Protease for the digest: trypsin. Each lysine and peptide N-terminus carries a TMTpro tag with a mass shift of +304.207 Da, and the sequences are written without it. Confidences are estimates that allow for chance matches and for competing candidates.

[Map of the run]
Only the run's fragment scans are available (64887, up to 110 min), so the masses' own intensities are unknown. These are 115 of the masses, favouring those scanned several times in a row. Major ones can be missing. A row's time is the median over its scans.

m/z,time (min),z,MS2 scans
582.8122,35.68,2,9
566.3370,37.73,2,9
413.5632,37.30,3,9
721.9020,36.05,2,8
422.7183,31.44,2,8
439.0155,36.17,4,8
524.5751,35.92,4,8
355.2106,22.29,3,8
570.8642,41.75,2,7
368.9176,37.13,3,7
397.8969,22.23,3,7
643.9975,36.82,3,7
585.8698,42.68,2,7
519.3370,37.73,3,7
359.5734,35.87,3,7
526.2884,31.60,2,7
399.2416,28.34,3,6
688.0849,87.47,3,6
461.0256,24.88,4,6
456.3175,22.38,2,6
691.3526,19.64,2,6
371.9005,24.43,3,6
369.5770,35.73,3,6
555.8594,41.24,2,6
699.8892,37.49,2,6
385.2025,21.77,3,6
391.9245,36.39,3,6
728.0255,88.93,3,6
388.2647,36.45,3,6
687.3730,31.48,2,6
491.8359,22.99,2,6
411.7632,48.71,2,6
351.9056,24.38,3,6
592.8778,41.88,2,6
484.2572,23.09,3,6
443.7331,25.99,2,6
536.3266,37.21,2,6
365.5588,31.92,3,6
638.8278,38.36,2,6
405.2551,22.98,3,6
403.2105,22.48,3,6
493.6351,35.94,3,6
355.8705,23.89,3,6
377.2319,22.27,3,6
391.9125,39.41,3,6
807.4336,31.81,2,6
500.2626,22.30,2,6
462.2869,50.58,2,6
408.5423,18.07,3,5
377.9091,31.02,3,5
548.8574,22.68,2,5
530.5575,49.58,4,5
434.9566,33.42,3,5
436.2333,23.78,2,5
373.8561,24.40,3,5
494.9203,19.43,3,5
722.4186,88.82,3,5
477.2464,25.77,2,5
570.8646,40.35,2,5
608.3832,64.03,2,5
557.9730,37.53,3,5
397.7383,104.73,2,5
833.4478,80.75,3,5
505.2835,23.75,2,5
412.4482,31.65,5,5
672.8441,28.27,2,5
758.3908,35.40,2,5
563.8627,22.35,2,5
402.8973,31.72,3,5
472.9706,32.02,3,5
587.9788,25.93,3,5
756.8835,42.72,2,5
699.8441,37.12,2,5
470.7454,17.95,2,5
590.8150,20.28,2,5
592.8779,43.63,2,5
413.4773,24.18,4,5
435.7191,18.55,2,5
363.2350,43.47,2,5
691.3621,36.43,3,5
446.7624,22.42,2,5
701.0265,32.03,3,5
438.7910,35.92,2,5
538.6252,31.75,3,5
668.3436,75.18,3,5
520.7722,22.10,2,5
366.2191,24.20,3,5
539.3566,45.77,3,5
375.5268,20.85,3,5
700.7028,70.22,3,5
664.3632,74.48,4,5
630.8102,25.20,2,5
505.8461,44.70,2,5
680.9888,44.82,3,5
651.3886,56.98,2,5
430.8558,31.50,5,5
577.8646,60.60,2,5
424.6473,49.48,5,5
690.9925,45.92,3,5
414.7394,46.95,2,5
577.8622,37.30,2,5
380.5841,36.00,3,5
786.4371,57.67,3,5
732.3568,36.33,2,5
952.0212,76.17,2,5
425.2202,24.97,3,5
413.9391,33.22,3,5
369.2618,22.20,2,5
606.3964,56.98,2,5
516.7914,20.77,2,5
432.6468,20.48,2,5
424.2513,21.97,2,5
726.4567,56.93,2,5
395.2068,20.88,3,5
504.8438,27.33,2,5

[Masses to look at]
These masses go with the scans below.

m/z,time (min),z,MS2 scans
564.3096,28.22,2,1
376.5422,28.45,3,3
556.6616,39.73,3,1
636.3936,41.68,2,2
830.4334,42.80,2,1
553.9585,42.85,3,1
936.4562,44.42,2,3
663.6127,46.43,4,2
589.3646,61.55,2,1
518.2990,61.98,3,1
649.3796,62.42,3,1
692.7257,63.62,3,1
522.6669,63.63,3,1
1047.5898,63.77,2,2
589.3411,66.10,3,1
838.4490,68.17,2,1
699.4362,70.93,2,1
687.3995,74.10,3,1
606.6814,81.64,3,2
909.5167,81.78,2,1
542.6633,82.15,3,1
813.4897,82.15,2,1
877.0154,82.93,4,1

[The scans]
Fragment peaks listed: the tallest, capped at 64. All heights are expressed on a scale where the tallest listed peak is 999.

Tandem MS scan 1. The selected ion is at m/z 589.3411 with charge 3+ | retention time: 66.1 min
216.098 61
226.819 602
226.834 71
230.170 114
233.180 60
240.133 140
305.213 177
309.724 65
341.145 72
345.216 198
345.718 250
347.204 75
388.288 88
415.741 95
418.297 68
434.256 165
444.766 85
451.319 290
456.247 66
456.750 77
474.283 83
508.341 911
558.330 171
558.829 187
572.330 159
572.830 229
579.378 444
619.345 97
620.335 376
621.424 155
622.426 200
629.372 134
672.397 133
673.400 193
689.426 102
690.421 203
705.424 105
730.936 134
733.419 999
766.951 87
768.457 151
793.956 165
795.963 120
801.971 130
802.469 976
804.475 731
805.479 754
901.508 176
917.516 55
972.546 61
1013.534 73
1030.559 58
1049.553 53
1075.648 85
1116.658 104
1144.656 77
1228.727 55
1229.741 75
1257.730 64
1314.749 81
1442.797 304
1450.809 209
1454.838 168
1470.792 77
Proposed peptide: EWLPAASQAGK [99%]
Ion assignments:
216.098 61 unknown
226.819 602 unknown
226.834 71 unknown
230.170 114 unknown
233.180 60 unknown
240.133 140 internal-PAA
305.213 177 intact tag
309.724 65 unknown
341.145 72 unknown
345.216 198 unknown
345.718 250 unknown
347.204 75 unknown
388.288 88 unknown
415.741 95 unknown
418.297 68 unknown
434.256 165 b1
444.766 85 unknown
451.319 290 y1
456.247 66 unknown
456.750 77 unknown
474.283 83 unknown
508.341 911 y2
558.330 171 unknown
558.829 187 unknown
572.330 159 unknown
572.830 229 unknown
579.378 444 y3
619.345 97 unknown
620.335 376 b2
621.424 155 unknown
622.426 200 unknown
629.372 134 unknown
672.397 133 unknown
673.400 193 unknown
689.426 102 y4-H2O
690.421 203 unknown
705.424 105 a3
730.936 134 unknown
733.419 999 b3
766.951 87 unknown
768.457 151 unknown
793.956 165 unknown
795.963 120 unknown
801.971 130 unknown
802.469 976 unknown
804.475 731 unknown
805.479 754 unknown
901.508 176 b5
917.516 55 unknown
972.546 61 b6
1013.534 73 unknown
1030.559 58 unknown
1049.553 53 unknown
1075.648 85 unknown
1116.658 104 unknown
1144.656 77 unknown
1228.727 55 unknown
1229.741 75 unknown
1257.730 64 unknown
1314.749 81 y10-H2O
1442.797 304 unknown
1450.809 209 unknown
1454.838 168 unknown
1470.792 77 unknown

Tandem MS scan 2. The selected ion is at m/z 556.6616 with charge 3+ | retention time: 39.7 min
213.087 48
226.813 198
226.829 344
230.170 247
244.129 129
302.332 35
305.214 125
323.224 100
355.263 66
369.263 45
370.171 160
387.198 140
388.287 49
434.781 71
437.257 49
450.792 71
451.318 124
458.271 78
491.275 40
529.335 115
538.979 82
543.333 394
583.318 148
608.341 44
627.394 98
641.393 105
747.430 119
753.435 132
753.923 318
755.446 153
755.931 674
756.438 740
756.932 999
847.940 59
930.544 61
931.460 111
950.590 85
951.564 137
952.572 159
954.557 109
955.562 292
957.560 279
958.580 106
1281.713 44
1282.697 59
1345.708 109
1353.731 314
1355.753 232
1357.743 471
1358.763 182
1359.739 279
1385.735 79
Proposed peptide: KYGQPVPDR [90%]
Ion assignments:
213.087 48 unknown
226.813 198 unknown
226.829 344 unknown
230.170 247 unknown
244.129 129 unknown
302.332 35 unknown
305.214 125 intact tag
323.224 100 unknown
355.263 66 unknown
369.263 45 b1²⁺
370.171 160 y3-NH3
387.198 140 y3
388.287 49 unknown
434.781 71 unknown
437.257 49 unknown
450.792 71 b2²⁺
451.318 124 unknown
458.271 78 unknown
491.275 40 unknown
529.335 115 unknown
538.979 82 unknown
543.333 394 b4²⁺
583.318 148 y5
608.341 44 unknown
627.394 98 unknown
641.393 105 b6²⁺
747.430 119 b8²⁺
753.435 132 unknown
753.923 318 unknown
755.446 153 unknown
755.931 674 unknown
756.438 740 unknown
756.932 999 unknown
847.940 59 unknown
930.544 61 unknown
931.460 111 y8
950.590 85 unknown
951.564 137 unknown
952.572 159 unknown
954.557 109 unknown
955.562 292 unknown
957.560 279 unknown
958.580 106 unknown
1281.713 44 unknown
1282.697 59 unknown
1345.708 109 unknown
1353.731 314 unknown
1355.753 232 unknown
1357.743 471 unknown
1358.763 182 unknown
1359.739 279 unknown
1385.735 79 unknown

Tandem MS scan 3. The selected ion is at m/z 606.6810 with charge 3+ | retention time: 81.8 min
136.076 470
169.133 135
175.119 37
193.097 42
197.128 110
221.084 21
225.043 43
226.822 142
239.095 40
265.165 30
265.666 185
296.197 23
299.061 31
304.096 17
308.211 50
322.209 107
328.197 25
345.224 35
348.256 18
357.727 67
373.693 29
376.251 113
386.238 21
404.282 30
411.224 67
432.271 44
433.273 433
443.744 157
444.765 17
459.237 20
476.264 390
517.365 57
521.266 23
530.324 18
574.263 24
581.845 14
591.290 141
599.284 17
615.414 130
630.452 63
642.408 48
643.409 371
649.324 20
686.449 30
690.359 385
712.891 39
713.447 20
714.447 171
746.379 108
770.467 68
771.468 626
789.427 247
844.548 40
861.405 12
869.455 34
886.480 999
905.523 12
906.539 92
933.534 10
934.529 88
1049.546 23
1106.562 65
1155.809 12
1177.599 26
Proposed peptide: VLLVDLDPQSSATR [90%]
Ion assignments:
136.076 470 unknown
169.133 135 unknown
175.119 37 y1
193.097 42 unknown
197.128 110 unknown
221.084 21 unknown
225.043 43 unknown
226.822 142 unknown
239.095 40 unknown
265.165 30 unknown
265.666 185 unknown
296.197 23 unknown
299.061 31 unknown
304.096 17 unknown
308.211 50 unknown
322.209 107 unknown
328.197 25 unknown
345.224 35 unknown
348.256 18 unknown
357.727 67 unknown
373.693 29 y7²⁺
376.251 113 unknown
386.238 21 unknown
404.282 30 b1
411.224 67 unknown
432.271 44 unknown
433.273 433 unknown
443.744 157 unknown
444.765 17 unknown
459.237 20 unknown
476.264 390 unknown
517.365 57 b2
521.266 23 y5
530.324 18 unknown
574.263 24 unknown
581.845 14 unknown
591.290 141 unknown
599.284 17 unknown
615.414 130 unknown
630.452 63 b3
642.408 48 unknown
643.409 371 unknown
649.324 20 y6
686.449 30 unknown
690.359 385 unknown
712.891 39 unknown
713.447 20 unknown
714.447 171 unknown
746.379 108 y7
770.467 68 unknown
771.468 626 unknown
789.427 247 unknown
844.548 40 b5
861.405 12 y8
869.455 34 unknown
886.480 999 unknown
905.523 12 unknown
906.539 92 unknown
933.534 10 unknown
934.529 88 unknown
1049.546 23 unknown
1106.562 65 unknown
1155.809 12 unknown
1177.599 26 unknown
Probable second peptide in the scan: AGPLAGYPVVDMGIR [z=3] - 345.224 is y3, 433.273 is b2, 476.264 is y4, 530.324 is b3, 591.290 is y5, 643.409 is b4, 690.359 is y6, 714.447 is b5, 771.468 is b6, 789.427 is y7, 886.480 is y8, 934.529 is b7, 1049.546 is y9, 1106.562 is y10, 1177.599 is y11

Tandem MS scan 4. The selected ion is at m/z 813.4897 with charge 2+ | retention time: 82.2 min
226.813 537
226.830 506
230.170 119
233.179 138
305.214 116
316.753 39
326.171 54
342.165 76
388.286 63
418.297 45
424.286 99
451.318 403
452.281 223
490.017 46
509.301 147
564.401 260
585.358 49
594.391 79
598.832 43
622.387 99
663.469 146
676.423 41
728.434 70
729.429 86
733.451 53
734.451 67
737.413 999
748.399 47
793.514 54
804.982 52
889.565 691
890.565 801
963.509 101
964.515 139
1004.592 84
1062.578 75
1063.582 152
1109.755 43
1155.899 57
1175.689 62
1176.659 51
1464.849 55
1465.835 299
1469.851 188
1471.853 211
Proposed peptide: FGLDPEVLK [99%]
Ion assignments:
226.813 537 unknown
226.830 506 unknown
230.170 119 unknown
233.179 138 unknown
305.214 116 intact tag
316.753 39 unknown
326.171 54 internal-LDP
342.165 76 unknown
388.286 63 unknown
418.297 45 unknown
424.286 99 a1
451.318 403 y1
452.281 223 b1
490.017 46 unknown
509.301 147 b2
564.401 260 y2
585.358 49 unknown
594.391 79 a3
598.832 43 unknown
622.387 99 b3
663.469 146 y3
676.423 41 unknown
728.434 70 unknown
729.429 86 unknown
733.451 53 unknown
734.451 67 unknown
737.413 999 b4
748.399 47 unknown
793.514 54 unknown
804.982 52 parent-NH3²⁺
889.565 691 y5
890.565 801 unknown
963.509 101 b6
964.515 139 unknown
1004.592 84 y6
1062.578 75 b7
1063.582 152 unknown
1109.755 43 unknown
1155.899 57 unknown
1175.689 62 unknown
1176.659 51 unknown
1464.849 55 unknown
1465.835 299 unknown
1469.851 188 unknown
1471.853 211 unknown

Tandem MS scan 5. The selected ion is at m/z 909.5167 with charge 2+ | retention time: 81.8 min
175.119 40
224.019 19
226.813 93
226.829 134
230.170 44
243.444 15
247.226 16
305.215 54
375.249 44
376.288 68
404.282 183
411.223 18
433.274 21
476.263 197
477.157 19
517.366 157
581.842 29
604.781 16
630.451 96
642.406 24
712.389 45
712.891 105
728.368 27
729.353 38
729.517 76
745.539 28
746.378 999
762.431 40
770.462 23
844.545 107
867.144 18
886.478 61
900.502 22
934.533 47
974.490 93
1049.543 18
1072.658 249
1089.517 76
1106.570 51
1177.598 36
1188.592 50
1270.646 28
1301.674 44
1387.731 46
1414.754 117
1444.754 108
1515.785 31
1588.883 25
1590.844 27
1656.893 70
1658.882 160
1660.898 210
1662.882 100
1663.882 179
Same neutral mass as scan 3, at another charge and at about the same time. Recurring here: scan 3's b1, b2, b3, b5, y1 and y7.
Proposed peptide: VLLVDLDPQSSATR [99%]
Ion assignments:
175.119 40 y1
224.019 19 unknown
226.813 93 unknown
226.829 134 unknown
230.170 44 unknown
243.444 15 unknown
247.226 16 unknown
305.215 54 intact tag
375.249 44 unknown
376.288 68 a1
404.282 183 b1
411.223 18 unknown
433.274 21 unknown
476.263 197 unknown
477.157 19 unknown
517.366 157 b2
581.842 29 unknown
604.781 16 unknown
630.451 96 b3
642.406 24 unknown
712.389 45 unknown
712.891 105 unknown
728.368 27 y7-H2O
729.353 38 y7-NH3
729.517 76 b4
745.539 28 unknown
746.378 999 y7
762.431 40 unknown
770.462 23 unknown
844.545 107 b5
867.144 18 unknown
886.478 61 unknown
900.502 22 unknown
934.533 47 unknown
974.490 93 y9
1049.543 18 unknown
1072.658 249 b7
1089.517 76 y10
1106.570 51 unknown
1177.598 36 unknown
1188.592 50 y11
1270.646 28 unknown
1301.674 44 y12
1387.731 46 unknown
1414.754 117 y13
1444.754 108 unknown
1515.785 31 unknown
1588.883 25 unknown
1590.844 27 unknown
1656.893 70 unknown
1658.882 160 unknown
1660.898 210 unknown
1662.882 100 unknown
1663.882 179 unknown
Probable second peptide in the scan: AGPLAGYPVVDMGIR [z=2] - 433.274 is b2, 476.263 is y4, 886.478 is y8, 934.533 is b7, 1049.543 is y9, 1106.570 is y10, 1177.598 is y11, 1387.731 is y13, 1444.754 is y14

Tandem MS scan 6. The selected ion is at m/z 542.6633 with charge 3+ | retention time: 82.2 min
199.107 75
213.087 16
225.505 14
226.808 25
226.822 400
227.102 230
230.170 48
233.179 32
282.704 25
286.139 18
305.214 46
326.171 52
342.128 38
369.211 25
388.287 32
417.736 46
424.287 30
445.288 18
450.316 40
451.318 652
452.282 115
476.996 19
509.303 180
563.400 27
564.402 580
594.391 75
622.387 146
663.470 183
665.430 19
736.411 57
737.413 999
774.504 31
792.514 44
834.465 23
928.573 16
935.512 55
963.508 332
The same neutral mass as scan 4, at another charge and at about the same time. Shared peaks include that scan's b1, b2, b3, b4, b6, y1, y2 and y3.
Proposed peptide: FGLDPEVLK [99%]
Ion assignments:
199.107 75 internal-PE-CO
213.087 16 internal-DP
225.505 14 unknown
226.808 25 unknown
226.822 400 unknown
227.102 230 internal-PE
230.170 48 unknown
233.179 32 unknown
282.704 25 y2²⁺
286.139 18 internal-GLD
305.214 46 intact tag
326.171 52 internal-LDP
342.128 38 internal-DPE
369.211 25 unknown
388.287 32 unknown
417.736 46 unknown
424.287 30 a1
445.288 18 y5²⁺
450.316 40 unknown
451.318 652 y1
452.282 115 b1
476.996 19 unknown
509.303 180 b2
563.400 27 unknown
564.402 580 y2
594.391 75 a3
622.387 146 b3
663.470 183 y3
665.430 19 unknown
736.411 57 unknown
737.413 999 b4
774.504 31 y4-H2O
792.514 44 y4
834.465 23 b5
928.573 16 unknown
935.512 55 a6
963.508 332 b6

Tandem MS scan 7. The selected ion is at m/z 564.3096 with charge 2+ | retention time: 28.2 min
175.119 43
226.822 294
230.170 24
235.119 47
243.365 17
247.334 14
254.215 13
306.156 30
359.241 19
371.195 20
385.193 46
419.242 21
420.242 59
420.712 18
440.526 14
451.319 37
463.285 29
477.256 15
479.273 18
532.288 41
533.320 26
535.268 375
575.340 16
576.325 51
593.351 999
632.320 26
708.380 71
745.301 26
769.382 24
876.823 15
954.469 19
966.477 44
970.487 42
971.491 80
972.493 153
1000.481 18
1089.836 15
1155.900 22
Proposed peptide: DDPHALR [99%]
Ion assignments:
175.119 43 y1
226.822 294 unknown
230.170 24 unknown
235.119 47 internal-PH
243.365 17 unknown
247.334 14 unknown
254.215 13 unknown
306.156 30 internal-PHA
359.241 19 y3
371.195 20 unknown
385.193 46 b4²⁺
419.242 21 internal-PHAL
420.242 59 b1
420.712 18 b5²⁺
440.526 14 unknown
451.319 37 unknown
463.285 29 unknown
477.256 15 b6²⁺
479.273 18 y4-NH3
532.288 41 unknown
533.320 26 unknown
535.268 375 b2
575.340 16 unknown
576.325 51 y5-NH3
593.351 999 y5
632.320 26 b3
708.380 71 y6
745.301 26 unknown
769.382 24 b4
876.823 15 unknown
954.469 19 unknown
966.477 44 unknown
970.487 42 unknown
971.491 80 unknown
972.493 153 unknown
1000.481 18 unknown
1089.836 15 unknown
1155.900 22 unknown

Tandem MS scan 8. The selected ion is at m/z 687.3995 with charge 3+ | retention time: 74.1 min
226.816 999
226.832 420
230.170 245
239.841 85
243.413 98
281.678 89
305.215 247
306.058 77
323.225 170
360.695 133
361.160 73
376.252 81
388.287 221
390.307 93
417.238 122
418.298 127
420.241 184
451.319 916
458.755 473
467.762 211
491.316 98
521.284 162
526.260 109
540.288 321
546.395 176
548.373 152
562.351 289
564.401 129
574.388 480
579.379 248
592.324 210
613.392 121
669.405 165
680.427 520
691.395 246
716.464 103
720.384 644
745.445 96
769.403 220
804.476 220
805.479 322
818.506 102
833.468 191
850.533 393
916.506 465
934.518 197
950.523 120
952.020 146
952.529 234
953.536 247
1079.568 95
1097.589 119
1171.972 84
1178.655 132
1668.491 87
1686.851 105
Proposed peptide: SEAQLTYLGLTQK [99%]
Ion assignments:
226.816 999 unknown
226.832 420 unknown
230.170 245 unknown
239.841 85 unknown
243.413 98 unknown
281.678 89 y2-NH3²⁺
305.215 247 intact tag
306.058 77 unknown
323.225 170 unknown
360.695 133 unknown
361.160 73 unknown
376.252 81 unknown
388.287 221 unknown
390.307 93 unknown
417.238 122 unknown
418.298 127 unknown
420.241 184 unknown
451.319 916 y1
458.755 473 unknown
467.762 211 unknown
491.316 98 unknown
521.284 162 b2
526.260 109 unknown
540.288 321 unknown
546.395 176 unknown
548.373 152 unknown
562.351 289 y2-NH3
564.401 129 unknown
574.388 480 unknown
579.379 248 y2
592.324 210 b3
613.392 121 unknown
669.405 165 unknown
680.427 520 y3
691.395 246 unknown
716.464 103 unknown
720.384 644 b4
745.445 96 unknown
769.403 220 unknown
804.476 220 unknown
805.479 322 a5
818.506 102 unknown
833.468 191 b5
850.533 393 y5
916.506 465 b6-H2O
934.518 197 b6
950.523 120 unknown
952.020 146 unknown
952.529 234 unknown
953.536 247 unknown
1079.568 95 b7-H2O
1097.589 119 b7
1171.972 84 unknown
1178.655 132 unknown
1668.491 87 unknown
1686.851 105 unknown

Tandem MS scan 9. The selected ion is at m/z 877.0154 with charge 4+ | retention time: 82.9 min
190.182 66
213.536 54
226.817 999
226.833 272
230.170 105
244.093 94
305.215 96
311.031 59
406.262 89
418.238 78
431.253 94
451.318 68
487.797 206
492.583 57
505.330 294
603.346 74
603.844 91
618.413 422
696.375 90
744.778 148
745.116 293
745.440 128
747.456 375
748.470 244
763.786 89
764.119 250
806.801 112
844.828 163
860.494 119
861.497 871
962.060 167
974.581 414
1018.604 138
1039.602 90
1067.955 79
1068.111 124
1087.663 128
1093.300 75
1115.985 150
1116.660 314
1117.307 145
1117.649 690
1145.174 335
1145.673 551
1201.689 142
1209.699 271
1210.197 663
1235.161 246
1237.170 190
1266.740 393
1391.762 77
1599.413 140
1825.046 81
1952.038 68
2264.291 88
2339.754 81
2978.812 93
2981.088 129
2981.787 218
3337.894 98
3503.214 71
Proposed peptide: TVLENIIEGPVIVKGEPKEEATAR [99%]
Ion assignments:
190.182 66 unknown
213.536 54 unknown
226.817 999 unknown
226.833 272 unknown
230.170 105 unknown
244.093 94 unknown
305.215 96 intact tag
311.031 59 unknown
406.262 89 b1
418.238 78 y4
431.253 94 unknown
451.318 68 unknown
487.797 206 unknown
492.583 57 unknown
505.330 294 b2
603.346 74 y8²⁺
603.844 91 y8²⁺ isotope
618.413 422 b3
696.375 90 y10²⁺
744.778 148 y15³⁺
745.116 293 y15³⁺ isotope
745.440 128 unknown
747.456 375 b4
748.470 244 unknown
763.786 89 y16³⁺
764.119 250 unknown
806.801 112 y17³⁺
844.828 163 unknown
860.494 119 unknown
861.497 871 b5
962.060 167 y12²⁺
974.581 414 b6
1018.604 138 y13²⁺
1039.602 90 unknown
1067.955 79 unknown
1068.111 124 unknown
1087.663 128 b7
1093.300 75 unknown
1115.985 150 unknown
1116.660 314 y15²⁺
1117.307 145 unknown
1117.649 690 unknown
1145.174 335 y16²⁺
1145.673 551 y16²⁺ isotope
1201.689 142 unknown
1209.699 271 y17²⁺
1210.197 663 y17²⁺ isotope
1235.161 246 unknown
1237.170 190 unknown
1266.740 393 unknown
1391.762 77 unknown
1599.413 140 unknown
1825.046 81 unknown
1952.038 68 unknown
2264.291 88 unknown
2339.754 81 unknown
2978.812 93 unknown
2981.088 129 unknown
2981.787 218 unknown
3337.894 98 unknown
3503.214 71 unknown

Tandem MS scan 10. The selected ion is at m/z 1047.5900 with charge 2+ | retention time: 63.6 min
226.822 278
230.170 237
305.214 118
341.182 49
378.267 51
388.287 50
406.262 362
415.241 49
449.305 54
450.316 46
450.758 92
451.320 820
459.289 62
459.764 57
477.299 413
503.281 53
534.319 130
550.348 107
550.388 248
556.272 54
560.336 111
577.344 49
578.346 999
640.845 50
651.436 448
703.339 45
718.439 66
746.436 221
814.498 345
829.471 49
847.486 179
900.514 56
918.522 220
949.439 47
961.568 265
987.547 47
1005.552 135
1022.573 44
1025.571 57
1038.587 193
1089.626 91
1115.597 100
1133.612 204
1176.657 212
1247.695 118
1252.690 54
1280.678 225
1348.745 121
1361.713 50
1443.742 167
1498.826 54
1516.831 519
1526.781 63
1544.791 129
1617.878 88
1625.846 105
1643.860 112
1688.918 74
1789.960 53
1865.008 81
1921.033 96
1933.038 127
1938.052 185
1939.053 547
Proposed peptide: TATPATASQFYTVK [99%]
Ion assignments:
226.822 278 unknown
230.170 237 unknown
305.214 118 intact tag
341.182 49 internal-ATPA
378.267 51 a1
388.287 50 unknown
406.262 362 b1
415.241 49 unknown
449.305 54 a2
450.316 46 unknown
450.758 92 unknown
451.320 820 y1
459.289 62 b2-H2O
459.764 57 unknown
477.299 413 b2
503.281 53 unknown
534.319 130 unknown
550.348 107 a3
550.388 248 y2
556.272 54 internal-PATASQ
560.336 111 b3-H2O
577.344 49 unknown
578.346 999 b3
640.845 50 unknown
651.436 448 y3
703.339 45 unknown
718.439 66 a5
746.436 221 b5
814.498 345 y4
829.471 49 b6-H2O
847.486 179 b6
900.514 56 b7-H2O
918.522 220 b7
949.439 47 unknown
961.568 265 y5
987.547 47 b8-H2O
1005.552 135 b8
1022.573 44 unknown
1025.571 57 unknown
1038.587 193 parent-H2O²⁺
1089.626 91 y6
1115.597 100 b9-H2O
1133.612 204 b9
1176.657 212 y7
1247.695 118 y8
1252.690 54 a10
1280.678 225 b10
1348.745 121 y9
1361.713 50 unknown
1443.742 167 b11
1498.826 54 y11-H2O
1516.831 519 y11
1526.781 63 b12-H2O
1544.791 129 b12
1617.878 88 y12
1625.846 105 b13-H2O
1643.860 112 b13
1688.918 74 y13
1789.960 53 unknown
1865.008 81 unknown
1921.033 96 unknown
1933.038 127 unknown
1938.052 185 unknown
1939.053 547 unknown

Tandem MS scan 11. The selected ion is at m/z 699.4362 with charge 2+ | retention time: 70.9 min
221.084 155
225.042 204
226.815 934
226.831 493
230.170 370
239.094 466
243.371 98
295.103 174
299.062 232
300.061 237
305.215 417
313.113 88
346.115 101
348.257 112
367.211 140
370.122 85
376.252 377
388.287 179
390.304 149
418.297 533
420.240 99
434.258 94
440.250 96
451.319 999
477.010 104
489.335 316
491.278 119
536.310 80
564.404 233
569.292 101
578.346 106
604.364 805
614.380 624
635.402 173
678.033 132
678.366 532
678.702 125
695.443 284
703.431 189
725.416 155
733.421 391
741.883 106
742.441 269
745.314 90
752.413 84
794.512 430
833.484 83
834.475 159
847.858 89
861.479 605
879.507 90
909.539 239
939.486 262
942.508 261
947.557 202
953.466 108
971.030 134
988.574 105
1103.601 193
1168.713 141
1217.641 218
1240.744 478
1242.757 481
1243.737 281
Proposed peptide: ALN[+0.9840]VMLK [99%]
Ion assignments:
221.084 155 unknown
225.042 204 unknown
226.815 934 unknown
226.831 493 unknown
230.170 370 unknown
239.094 466 unknown
243.371 98 unknown
295.103 174 unknown
299.062 232 unknown
300.061 237 unknown
305.215 417 intact tag
313.113 88 unknown
346.115 101 unknown
348.257 112 a1
367.211 140 unknown
370.122 85 unknown
376.252 377 b1
388.287 179 unknown
390.304 149 unknown
418.297 533 unknown
420.240 99 unknown
434.258 94 unknown
440.250 96 unknown
451.319 999 y1
477.010 104 unknown
489.335 316 b2
491.278 119 unknown
536.310 80 unknown
564.404 233 y2
569.292 101 unknown
578.346 106 unknown
604.364 805 b3
614.380 624 unknown
635.402 173 unknown
678.033 132 unknown
678.366 532 unknown
678.702 125 unknown
695.443 284 y3
703.431 189 b4
725.416 155 unknown
733.421 391 unknown
741.883 106 unknown
742.441 269 unknown
745.314 90 unknown
752.413 84 unknown
794.512 430 y4
833.484 83 unknown
834.475 159 b5
847.858 89 unknown
861.479 605 unknown
879.507 90 unknown
909.539 239 y5
939.486 262 unknown
942.508 261 unknown
947.557 202 b6
953.466 108 unknown
971.030 134 unknown
988.574 105 unknown
1103.601 193 unknown
1168.713 141 unknown
1217.641 218 unknown
1240.744 478 unknown
1242.757 481 unknown
1243.737 281 unknown

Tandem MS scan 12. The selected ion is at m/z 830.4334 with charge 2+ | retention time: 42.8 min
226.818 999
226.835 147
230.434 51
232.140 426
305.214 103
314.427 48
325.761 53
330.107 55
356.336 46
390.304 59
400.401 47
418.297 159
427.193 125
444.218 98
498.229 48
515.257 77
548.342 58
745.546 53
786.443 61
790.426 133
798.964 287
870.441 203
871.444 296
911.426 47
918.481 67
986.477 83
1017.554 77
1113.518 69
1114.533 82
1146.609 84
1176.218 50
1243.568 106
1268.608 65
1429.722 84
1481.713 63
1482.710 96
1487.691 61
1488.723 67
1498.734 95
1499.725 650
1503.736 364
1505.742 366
Proposed peptide: IEQDQVQAPDGR [99%]
Ion assignments:
226.818 999 unknown
226.835 147 unknown
230.434 51 unknown
232.140 426 y2
305.214 103 intact tag
314.427 48 unknown
325.761 53 unknown
330.107 55 unknown
356.336 46 unknown
390.304 59 a1
400.401 47 unknown
418.297 159 b1
427.193 125 y4-NH3
444.218 98 y4
498.229 48 y5-NH3
515.257 77 y5
548.342 58 unknown
745.546 53 unknown
786.443 61 unknown
790.426 133 b4
798.964 287 unknown
870.441 203 y8
871.444 296 unknown
911.426 47 unknown
918.481 67 b5
986.477 83 unknown
1017.554 77 b6
1113.518 69 y10
1114.533 82 unknown
1146.609 84 unknown
1176.218 50 unknown
1243.568 106 unknown
1268.608 65 unknown
1429.722 84 unknown
1481.713 63 unknown
1482.710 96 unknown
1487.691 61 unknown
1488.723 67 unknown
1498.734 95 unknown
1499.725 650 unknown
1503.736 364 unknown
1505.742 366 unknown

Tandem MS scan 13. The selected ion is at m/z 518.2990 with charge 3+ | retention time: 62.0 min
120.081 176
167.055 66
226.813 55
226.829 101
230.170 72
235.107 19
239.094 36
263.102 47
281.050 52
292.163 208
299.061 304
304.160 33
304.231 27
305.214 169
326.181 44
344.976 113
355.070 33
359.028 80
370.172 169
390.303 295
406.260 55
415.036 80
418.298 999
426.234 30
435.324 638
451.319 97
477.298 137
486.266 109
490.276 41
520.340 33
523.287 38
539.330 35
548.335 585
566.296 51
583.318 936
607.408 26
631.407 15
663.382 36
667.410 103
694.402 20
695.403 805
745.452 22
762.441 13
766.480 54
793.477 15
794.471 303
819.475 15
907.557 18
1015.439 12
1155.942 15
Proposed peptide: not identified

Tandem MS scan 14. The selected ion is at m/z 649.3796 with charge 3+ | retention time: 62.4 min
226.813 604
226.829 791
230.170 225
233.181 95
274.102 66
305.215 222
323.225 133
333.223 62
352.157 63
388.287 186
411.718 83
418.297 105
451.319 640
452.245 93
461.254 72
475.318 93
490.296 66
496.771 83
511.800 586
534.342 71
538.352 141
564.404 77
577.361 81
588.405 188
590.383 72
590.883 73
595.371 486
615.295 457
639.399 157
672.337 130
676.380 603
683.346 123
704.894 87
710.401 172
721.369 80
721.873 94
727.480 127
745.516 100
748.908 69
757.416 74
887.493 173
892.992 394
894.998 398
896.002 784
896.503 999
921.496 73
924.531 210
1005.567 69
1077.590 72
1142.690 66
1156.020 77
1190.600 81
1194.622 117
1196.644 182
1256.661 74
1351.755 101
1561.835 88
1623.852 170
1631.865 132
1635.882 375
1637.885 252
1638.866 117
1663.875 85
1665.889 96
Proposed peptide: GLIRYDTLDGSK [99%]
Ion assignments:
226.813 604 unknown
226.829 791 unknown
230.170 225 unknown
233.181 95 unknown
274.102 66 unknown
305.215 222 intact tag
323.225 133 unknown
333.223 62 unknown
352.157 63 unknown
388.287 186 unknown
411.718 83 unknown
418.297 105 unknown
451.319 640 y1
452.245 93 unknown
461.254 72 unknown
475.318 93 b2
490.296 66 unknown
496.771 83 unknown
511.800 586 b6²⁺
534.342 71 unknown
538.352 141 y2
564.404 77 unknown
577.361 81 y3-H2O
588.405 188 b3
590.383 72 unknown
590.883 73 unknown
595.371 486 y3
615.295 457 unknown
639.399 157 unknown
672.337 130 unknown
676.380 603 b9²⁺
683.346 123 unknown
704.894 87 b10²⁺
710.401 172 y4
721.369 80 unknown
721.873 94 unknown
727.480 127 b4-NH3
745.516 100 unknown
748.908 69 unknown
757.416 74 unknown
887.493 173 unknown
892.992 394 unknown
894.998 398 unknown
896.002 784 unknown
896.503 999 unknown
921.496 73 unknown
924.531 210 y6
1005.567 69 b6-NH3
1077.590 72 unknown
1142.690 66 unknown
1156.020 77 unknown
1190.600 81 unknown
1194.622 117 unknown
1196.644 182 unknown
1256.661 74 unknown
1351.755 101 b9
1561.835 88 unknown
1623.852 170 unknown
1631.865 132 unknown
1635.882 375 unknown
1637.885 252 unknown
1638.866 117 unknown
1663.875 85 unknown
1665.889 96 unknown

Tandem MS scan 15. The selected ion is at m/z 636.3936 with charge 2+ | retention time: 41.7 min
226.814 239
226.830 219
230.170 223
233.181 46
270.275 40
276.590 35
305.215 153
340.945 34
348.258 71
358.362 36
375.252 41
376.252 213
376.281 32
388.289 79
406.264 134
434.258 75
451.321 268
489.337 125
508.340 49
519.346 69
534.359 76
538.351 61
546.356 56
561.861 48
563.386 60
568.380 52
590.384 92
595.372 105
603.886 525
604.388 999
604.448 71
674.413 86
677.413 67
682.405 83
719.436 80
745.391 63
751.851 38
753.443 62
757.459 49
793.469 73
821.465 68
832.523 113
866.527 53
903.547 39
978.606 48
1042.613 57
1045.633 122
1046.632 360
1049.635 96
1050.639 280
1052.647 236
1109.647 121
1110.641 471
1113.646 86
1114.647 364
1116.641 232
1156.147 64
Proposed peptide: TLASSGK [90%]
Ion assignments:
226.814 239 unknown
226.830 219 unknown
230.170 223 unknown
233.181 46 unknown
270.275 40 unknown
276.590 35 unknown
305.215 153 intact tag
340.945 34 unknown
348.258 71 unknown
358.362 36 unknown
375.252 41 unknown
376.252 213 unknown
376.281 32 unknown
388.289 79 unknown
406.264 134 b1
434.258 75 unknown
451.321 268 y1
489.337 125 unknown
508.340 49 y2
519.346 69 b2
534.359 76 unknown
538.351 61 unknown
546.356 56 unknown
561.861 48 unknown
563.386 60 unknown
568.380 52 unknown
590.384 92 b3
595.372 105 y3
603.886 525 unknown
604.388 999 unknown
604.448 71 unknown
674.413 86 unknown
677.413 67 b4
682.405 83 y4
719.436 80 unknown
745.391 63 unknown
751.851 38 unknown
753.443 62 y5
757.459 49 unknown
793.469 73 a6
821.465 68 b6
832.523 113 unknown
866.527 53 y6
903.547 39 unknown
978.606 48 unknown
1042.613 57 unknown
1045.633 122 unknown
1046.632 360 unknown
1049.635 96 unknown
1050.639 280 unknown
1052.647 236 unknown
1109.647 121 unknown
1110.641 471 unknown
1113.646 86 unknown
1114.647 364 unknown
1116.641 232 unknown
1156.147 64 unknown

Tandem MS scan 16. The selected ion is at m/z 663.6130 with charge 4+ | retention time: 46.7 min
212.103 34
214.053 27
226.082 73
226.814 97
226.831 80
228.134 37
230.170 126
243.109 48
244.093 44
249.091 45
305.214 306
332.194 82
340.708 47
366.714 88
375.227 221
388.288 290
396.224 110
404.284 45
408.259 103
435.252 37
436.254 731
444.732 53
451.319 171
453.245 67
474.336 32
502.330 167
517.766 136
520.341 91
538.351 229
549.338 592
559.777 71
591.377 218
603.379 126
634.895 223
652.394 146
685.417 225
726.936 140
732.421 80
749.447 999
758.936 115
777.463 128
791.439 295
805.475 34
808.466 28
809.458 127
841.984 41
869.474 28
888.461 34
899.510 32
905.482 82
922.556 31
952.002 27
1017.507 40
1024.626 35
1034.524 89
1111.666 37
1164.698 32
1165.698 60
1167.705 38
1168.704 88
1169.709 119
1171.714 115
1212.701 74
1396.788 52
Proposed peptide: MINQNETM[+15.9949]TSKPNSK [99%]
Ion assignments:
212.103 34 internal-PN
214.053 27 unknown
226.082 73 internal-NE-H2O
226.814 97 unknown
226.831 80 unknown
228.134 37 internal-IN
230.170 126 unknown
243.109 48 internal-NQ
244.093 44 internal-NE
249.091 45 internal-TM[+15.9949]
305.214 306 intact tag
332.194 82 unknown
340.708 47 unknown
366.714 88 y4-NH3²⁺
375.227 221 y4²⁺
388.288 290 unknown
396.224 110 unknown
404.284 45 unknown
408.259 103 a1
435.252 37 unknown
436.254 731 b1
444.732 53 unknown
451.319 171 y1
453.245 67 unknown
474.336 32 unknown
502.330 167 unknown
517.766 136 unknown
520.341 91 y2-H2O
538.351 229 y2
549.338 592 b2
559.777 71 unknown
591.377 218 y5²⁺
603.379 126 unknown
634.895 223 y6²⁺
652.394 146 y3
685.417 225 y7²⁺
726.936 140 y8-CH4SO²⁺
732.421 80 y4-NH3
749.447 999 y4
758.936 115 y8²⁺
777.463 128 y9-CH4SO²⁺
791.439 295 b4
805.475 34 unknown
808.466 28 unknown
809.458 127 y9²⁺
841.984 41 unknown
869.474 28 unknown
888.461 34 b5-NH3
899.510 32 unknown
905.482 82 b5
922.556 31 unknown
952.002 27 b11²⁺
1017.507 40 b6-NH3
1024.626 35 unknown
1034.524 89 b6
1111.666 37 unknown
1164.698 32 unknown
1165.698 60 unknown
1167.705 38 unknown
1168.704 88 unknown
1169.709 119 unknown
1171.714 115 unknown
1212.701 74 unknown
1396.788 52 unknown

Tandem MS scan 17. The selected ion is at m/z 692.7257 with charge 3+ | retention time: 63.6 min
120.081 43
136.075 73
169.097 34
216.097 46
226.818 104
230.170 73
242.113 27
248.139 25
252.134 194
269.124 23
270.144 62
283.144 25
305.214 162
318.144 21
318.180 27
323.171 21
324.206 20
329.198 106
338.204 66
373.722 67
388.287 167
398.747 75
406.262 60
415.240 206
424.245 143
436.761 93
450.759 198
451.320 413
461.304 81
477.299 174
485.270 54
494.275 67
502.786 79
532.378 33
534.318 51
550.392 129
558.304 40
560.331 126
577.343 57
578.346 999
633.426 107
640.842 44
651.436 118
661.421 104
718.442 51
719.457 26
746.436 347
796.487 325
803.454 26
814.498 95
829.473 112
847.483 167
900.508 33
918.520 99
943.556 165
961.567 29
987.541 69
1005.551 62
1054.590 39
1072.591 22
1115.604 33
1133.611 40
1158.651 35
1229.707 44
Relative to scan 10, the neutral mass is about 18.01 Da lighter. The peaks in common include scan 10's b3, b5, b6, b7, b8, b9, y1 and y2. Shifted by that mass: that scan's y3 to 633.426, y4 to 796.487, y5 to 943.556, y7 to 1158.651.
Proposed peptide: TATPATASQFYT[-18.0106]VK [75%]; TATPATAS[-18.0106]QFYTVK [10%]
Ion assignments for the first candidate:
120.081 43 imm F
136.075 73 imm Y
169.097 34 internal-PA
216.097 46 internal-SQ
226.818 104 unknown
230.170 73 unknown
242.113 27 unknown
248.139 25 unknown
252.134 194 internal-ATP-H2O
269.124 23 unknown
270.144 62 internal-ATP
283.144 25 unknown
305.214 162 intact tag
318.144 21 unknown
318.180 27 unknown
323.171 21 unknown
324.206 20 unknown
329.198 106 unknown
338.204 66 unknown
373.722 67 unknown
388.287 167 unknown
398.747 75 y4²⁺
406.262 60 b1
415.240 206 unknown
424.245 143 unknown
436.761 93 unknown
450.759 198 unknown
451.320 413 y1
461.304 81 unknown
477.299 174 b2
485.270 54 unknown
494.275 67 unknown
502.786 79 unknown
532.378 33 y2-H2O
534.318 51 unknown
550.392 129 y2
558.304 40 unknown
560.331 126 b3-H2O
577.343 57 unknown
578.346 999 b3
633.426 107 y3
640.842 44 unknown
651.436 118 unknown
661.421 104 unknown
718.442 51 a5
719.457 26 unknown
746.436 347 b5
796.487 325 y4
803.454 26 unknown
814.498 95 unknown
829.473 112 b6-H2O
847.483 167 b6
900.508 33 b7-H2O
918.520 99 b7
943.556 165 y5
961.567 29 unknown
987.541 69 b8-H2O
1005.551 62 b8
1054.590 39 y6-NH3
1072.591 22 unknown
1115.604 33 b9-H2O
1133.611 40 b9
1158.651 35 y7
1229.707 44 unknown

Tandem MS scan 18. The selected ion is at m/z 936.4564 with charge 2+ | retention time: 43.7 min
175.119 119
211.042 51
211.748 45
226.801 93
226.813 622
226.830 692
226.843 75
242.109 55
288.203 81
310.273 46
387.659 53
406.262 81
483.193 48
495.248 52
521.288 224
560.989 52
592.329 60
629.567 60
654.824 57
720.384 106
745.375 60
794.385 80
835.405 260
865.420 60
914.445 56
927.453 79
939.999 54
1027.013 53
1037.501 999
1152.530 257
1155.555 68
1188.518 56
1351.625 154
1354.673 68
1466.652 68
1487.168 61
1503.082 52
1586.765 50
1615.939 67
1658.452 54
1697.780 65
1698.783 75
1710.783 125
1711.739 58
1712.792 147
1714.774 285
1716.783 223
Proposed peptide: TDAQN[+0.9840]TAAYIGNGDR [99%]
Ion assignments:
175.119 119 y1
211.042 51 unknown
211.748 45 unknown
226.801 93 unknown
226.813 622 unknown
226.830 692 unknown
226.843 75 unknown
242.109 55 unknown
288.203 81 unknown
310.273 46 unknown
387.659 53 unknown
406.262 81 b1
483.193 48 unknown
495.248 52 unknown
521.288 224 b2
560.989 52 unknown
592.329 60 b3
629.567 60 unknown
654.824 57 unknown
720.384 106 b4
745.375 60 unknown
794.385 80 y7
835.405 260 b5
865.420 60 y8
914.445 56 unknown
927.453 79 parent-H2O²⁺
939.999 54 unknown
1027.013 53 unknown
1037.501 999 y10
1152.530 257 y11
1155.555 68 unknown
1188.518 56 unknown
1351.625 154 y13
1354.673 68 b10
1466.652 68 y14
1487.168 61 unknown
1503.082 52 unknown
1586.765 50 unknown
1615.939 67 unknown
1658.452 54 unknown
1697.780 65 b14
1698.783 75 b14 isotope
1710.783 125 unknown
1711.739 58 unknown
1712.792 147 unknown
1714.774 285 unknown
1716.783 223 unknown

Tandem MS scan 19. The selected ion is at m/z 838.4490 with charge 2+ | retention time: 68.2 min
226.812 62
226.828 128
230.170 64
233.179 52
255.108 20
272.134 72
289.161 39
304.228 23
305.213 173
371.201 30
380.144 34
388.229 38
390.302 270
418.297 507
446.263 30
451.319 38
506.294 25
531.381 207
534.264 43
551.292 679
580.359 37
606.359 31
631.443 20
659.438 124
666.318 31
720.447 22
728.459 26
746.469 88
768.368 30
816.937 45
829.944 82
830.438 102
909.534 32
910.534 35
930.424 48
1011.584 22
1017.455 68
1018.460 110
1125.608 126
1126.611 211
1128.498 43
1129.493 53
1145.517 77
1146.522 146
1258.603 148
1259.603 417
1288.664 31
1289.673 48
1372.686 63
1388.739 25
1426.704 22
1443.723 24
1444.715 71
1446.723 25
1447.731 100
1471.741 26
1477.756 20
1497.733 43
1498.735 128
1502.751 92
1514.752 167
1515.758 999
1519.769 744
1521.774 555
Proposed peptide: IIQSYTDYVNR [99%]
Ion assignments:
226.812 62 unknown
226.828 128 unknown
230.170 64 unknown
233.179 52 unknown
255.108 20 unknown
272.134 72 y2-NH3
289.161 39 y2
304.228 23 unknown
305.213 173 intact tag
371.201 30 y3-NH3
380.144 34 internal-YTD
388.229 38 y3
390.302 270 a1
418.297 507 b1
446.263 30 unknown
451.319 38 unknown
506.294 25 unknown
531.381 207 b2
534.264 43 y4-NH3
551.292 679 y4
580.359 37 unknown
606.359 31 unknown
631.443 20 a3
659.438 124 b3
666.318 31 y5
720.447 22 unknown
728.459 26 b4-H2O
746.469 88 b4
768.368 30 unknown
816.937 45 unknown
829.944 82 parent-NH3²⁺
830.438 102 unknown
909.534 32 b5
910.534 35 b5 isotope
930.424 48 y7
1011.584 22 unknown
1017.455 68 y8
1018.460 110 unknown
1125.608 126 b7
1126.611 211 unknown
1128.498 43 y9-NH3
1129.493 53 y9-NH3 isotope
1145.517 77 y9
1146.522 146 unknown
1258.603 148 y10
1259.603 417 unknown
1288.664 31 b8
1289.673 48 b8 isotope
1372.686 63 unknown
1388.739 25 unknown
1426.704 22 unknown
1443.723 24 unknown
1444.715 71 unknown
1446.723 25 unknown
1447.731 100 unknown
1471.741 26 unknown
1477.756 20 unknown
1497.733 43 unknown
1498.735 128 unknown
1502.751 92 unknown
1514.752 167 unknown
1515.758 999 unknown
1519.769 744 unknown
1521.774 555 unknown

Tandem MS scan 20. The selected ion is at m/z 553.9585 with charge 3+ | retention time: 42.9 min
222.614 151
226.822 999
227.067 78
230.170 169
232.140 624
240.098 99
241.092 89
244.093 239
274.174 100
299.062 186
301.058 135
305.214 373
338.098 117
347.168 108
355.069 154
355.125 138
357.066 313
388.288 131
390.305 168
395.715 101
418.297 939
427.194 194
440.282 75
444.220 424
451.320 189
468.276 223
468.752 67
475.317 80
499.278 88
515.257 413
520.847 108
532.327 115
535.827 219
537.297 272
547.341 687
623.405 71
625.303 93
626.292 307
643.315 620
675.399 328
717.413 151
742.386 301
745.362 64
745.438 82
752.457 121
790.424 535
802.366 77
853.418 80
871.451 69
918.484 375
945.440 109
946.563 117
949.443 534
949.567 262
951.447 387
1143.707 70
Same neutral mass as scan 12, at another charge and at about the same time. Shared peaks include that scan's b1, b4, b5, y2, y4 and y5.
Proposed peptide: IEQDQVQAPDGR [99%]
Ion assignments:
222.614 151 y4²⁺
226.822 999 unknown
227.067 78 unknown
230.170 169 unknown
232.140 624 y2
240.098 99 unknown
241.092 89 unknown
244.093 239 internal-QD
274.174 100 unknown
299.062 186 unknown
301.058 135 unknown
305.214 373 intact tag
338.098 117 unknown
347.168 108 y3
355.069 154 unknown
355.125 138 unknown
357.066 313 unknown
388.288 131 unknown
390.305 168 a1
395.715 101 unknown
418.297 939 b1
427.194 194 y4-NH3
440.282 75 unknown
444.220 424 y4
451.320 189 unknown
468.276 223 unknown
468.752 67 unknown
475.317 80 unknown
499.278 88 unknown
515.257 413 y5
520.847 108 unknown
532.327 115 unknown
535.827 219 unknown
537.297 272 unknown
547.341 687 b2
623.405 71 unknown
625.303 93 y6-H2O
626.292 307 y6-NH3
643.315 620 y6
675.399 328 b3
717.413 151 unknown
742.386 301 y7
745.362 64 unknown
745.438 82 unknown
752.457 121 unknown
790.424 535 b4
802.366 77 unknown
853.418 80 y8-NH3
871.451 69 unknown
918.484 375 b5
945.440 109 unknown
946.563 117 unknown
949.443 534 unknown
949.567 262 unknown
951.447 387 unknown
1143.707 70 unknown

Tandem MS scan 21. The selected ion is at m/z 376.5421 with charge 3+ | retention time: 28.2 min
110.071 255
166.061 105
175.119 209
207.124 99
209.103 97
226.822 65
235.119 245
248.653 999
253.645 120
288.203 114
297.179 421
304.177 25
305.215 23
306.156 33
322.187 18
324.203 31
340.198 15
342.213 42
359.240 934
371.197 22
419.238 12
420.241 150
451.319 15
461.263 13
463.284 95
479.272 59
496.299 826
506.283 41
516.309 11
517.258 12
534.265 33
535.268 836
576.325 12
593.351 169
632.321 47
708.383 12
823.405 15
Same neutral mass as scan 7, at another charge and at about the same time. Shared peaks include that scan's b1, b2, b3, y1, y3, y5 and y6.
Proposed peptide: DDPHALR [99%]
Ion assignments:
110.071 255 imm H
166.061 105 unknown
175.119 209 y1
207.124 99 internal-PH-CO
209.103 97 internal-HA
226.822 65 unknown
235.119 245 internal-PH
248.653 999 y4²⁺
253.645 120 unknown
288.203 114 y2
297.179 421 y5²⁺
304.177 25 unknown
305.215 23 intact tag
306.156 33 internal-PHA
322.187 18 internal-HAL
324.203 31 unknown
340.198 15 unknown
342.213 42 y3-NH3
359.240 934 y3
371.197 22 unknown
419.238 12 internal-PHAL
420.241 150 b1
451.319 15 unknown
461.263 13 unknown
463.284 95 unknown
479.272 59 y4-NH3
496.299 826 y4
506.283 41 unknown
516.309 11 unknown
517.258 12 b2-H2O
534.265 33 unknown
535.268 836 b2
576.325 12 y5-NH3
593.351 169 y5
632.321 47 b3
708.383 12 y6
823.405 15 unknown

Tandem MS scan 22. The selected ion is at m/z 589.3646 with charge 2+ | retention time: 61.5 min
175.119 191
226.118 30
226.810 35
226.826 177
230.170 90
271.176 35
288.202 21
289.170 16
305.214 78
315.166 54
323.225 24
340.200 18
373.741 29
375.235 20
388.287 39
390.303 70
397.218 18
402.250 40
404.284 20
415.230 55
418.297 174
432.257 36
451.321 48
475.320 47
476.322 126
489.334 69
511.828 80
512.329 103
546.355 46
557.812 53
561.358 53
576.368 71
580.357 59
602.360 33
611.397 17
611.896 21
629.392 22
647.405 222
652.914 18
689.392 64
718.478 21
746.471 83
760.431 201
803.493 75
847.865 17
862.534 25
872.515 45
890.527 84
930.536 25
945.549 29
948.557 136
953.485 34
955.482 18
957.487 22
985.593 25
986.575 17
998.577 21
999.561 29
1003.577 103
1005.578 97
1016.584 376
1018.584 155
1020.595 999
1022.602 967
Proposed peptide: LASAVGSLR [99%]
Ion assignments:
175.119 191 y1
226.118 30 unknown
226.810 35 unknown
226.826 177 unknown
230.170 90 unknown
271.176 35 y2-NH3
288.202 21 y2
289.170 16 unknown
305.214 78 intact tag
315.166 54 internal-SAVG
323.225 24 unknown
340.200 18 unknown
373.741 29 unknown
375.235 20 y3
388.287 39 unknown
390.303 70 a1
397.218 18 unknown
402.250 40 unknown
404.284 20 unknown
415.230 55 y4-NH3
418.297 174 b1
432.257 36 y4
451.321 48 unknown
475.320 47 unknown
476.322 126 unknown
489.334 69 b2
511.828 80 unknown
512.329 103 unknown
546.355 46 unknown
557.812 53 unknown
561.358 53 unknown
576.368 71 b3
580.357 59 parent-H2O²⁺
602.360 33 y6
611.397 17 unknown
611.896 21 unknown
629.392 22 b4-H2O
647.405 222 b4
652.914 18 unknown
689.392 64 y7
718.478 21 a5
746.471 83 b5
760.431 201 y8
803.493 75 b6
847.865 17 unknown
862.534 25 a7
872.515 45 b7-H2O
890.527 84 b7
930.536 25 unknown
945.549 29 unknown
948.557 136 unknown
953.485 34 unknown
955.482 18 unknown
957.487 22 unknown
985.593 25 b8-H2O
986.575 17 unknown
998.577 21 unknown
999.561 29 unknown
1003.577 103 unknown
1005.578 97 unknown
1016.584 376 unknown
1018.584 155 unknown
1020.595 999 unknown
1022.602 967 unknown

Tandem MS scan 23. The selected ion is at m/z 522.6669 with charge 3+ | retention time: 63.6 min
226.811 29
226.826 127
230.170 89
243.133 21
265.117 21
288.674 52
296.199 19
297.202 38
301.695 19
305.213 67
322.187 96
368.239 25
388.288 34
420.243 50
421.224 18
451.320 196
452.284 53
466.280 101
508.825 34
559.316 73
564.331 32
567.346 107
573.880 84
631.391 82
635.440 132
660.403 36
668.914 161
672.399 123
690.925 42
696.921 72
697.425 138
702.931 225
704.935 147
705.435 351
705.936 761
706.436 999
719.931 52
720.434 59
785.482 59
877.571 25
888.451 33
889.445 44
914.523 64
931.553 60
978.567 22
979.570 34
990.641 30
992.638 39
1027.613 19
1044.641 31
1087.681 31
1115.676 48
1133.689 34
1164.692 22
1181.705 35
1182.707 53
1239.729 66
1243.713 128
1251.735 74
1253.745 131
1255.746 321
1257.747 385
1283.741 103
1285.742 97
Proposed peptide: DRILELAK [99%]
Ion assignments:
226.811 29 unknown
226.826 127 unknown
230.170 89 unknown
243.133 21 unknown
265.117 21 unknown
288.674 52 b2²⁺
296.199 19 unknown
297.202 38 unknown
301.695 19 unknown
305.213 67 intact tag
322.187 96 unknown
368.239 25 unknown
388.288 34 unknown
420.243 50 b1
421.224 18 unknown
451.320 196 y1
452.284 53 unknown
466.280 101 b5²⁺
508.825 34 unknown
559.316 73 b2-NH3
564.331 32 unknown
567.346 107 unknown
573.880 84 y7²⁺
631.391 82 unknown
635.440 132 y3
660.403 36 unknown
668.914 161 unknown
672.399 123 b3-NH3
690.925 42 unknown
696.921 72 unknown
697.425 138 unknown
702.931 225 unknown
704.935 147 unknown
705.435 351 unknown
705.936 761 unknown
706.436 999 unknown
719.931 52 unknown
720.434 59 unknown
785.482 59 b4-NH3
877.571 25 y5
888.451 33 unknown
889.445 44 unknown
914.523 64 b5-NH3
931.553 60 b5
978.567 22 unknown
979.570 34 unknown
990.641 30 y6
992.638 39 unknown
1027.613 19 b6-NH3
1044.641 31 b6
1087.681 31 a7
1115.676 48 b7
1133.689 34 unknown
1164.692 22 unknown
1181.705 35 unknown
1182.707 53 unknown
1239.729 66 unknown
1243.713 128 unknown
1251.735 74 unknown
1253.745 131 unknown
1255.746 321 unknown
1257.747 385 unknown
1283.741 103 unknown
1285.742 97 unknown

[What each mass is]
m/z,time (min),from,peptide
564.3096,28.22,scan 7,DDPHALR
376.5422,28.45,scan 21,DDPHALR
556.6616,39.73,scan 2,KYGQPVPDR
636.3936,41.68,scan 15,TLASSGK
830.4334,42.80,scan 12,IEQDQVQAPDGR
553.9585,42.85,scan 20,IEQDQVQAPDGR
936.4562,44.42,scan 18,TDAQN[+0.9840]TAAYIGNGDR
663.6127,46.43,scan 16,MINQNETM[+15.9949]TSKPNSK
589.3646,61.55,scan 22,LASAVGSLR
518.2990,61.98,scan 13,not assigned
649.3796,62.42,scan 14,GLIRYDTLDGSK
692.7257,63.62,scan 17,TATPATASQFYT[-18.0106]VK (uncertain)
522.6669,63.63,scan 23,DRILELAK
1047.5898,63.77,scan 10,TATPATASQFYTVK
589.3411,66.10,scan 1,EWLPAASQAGK
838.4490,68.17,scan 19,IIQSYTDYVNR
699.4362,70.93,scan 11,ALN[+0.9840]VMLK
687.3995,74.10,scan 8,SEAQLTYLGLTQK
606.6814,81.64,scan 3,VLLVDLDPQSSATR
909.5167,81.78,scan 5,VLLVDLDPQSSATR
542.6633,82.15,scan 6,FGLDPEVLK
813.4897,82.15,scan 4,FGLDPEVLK
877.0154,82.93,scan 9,TVLENIIEGPVIVKGEPKEEATAR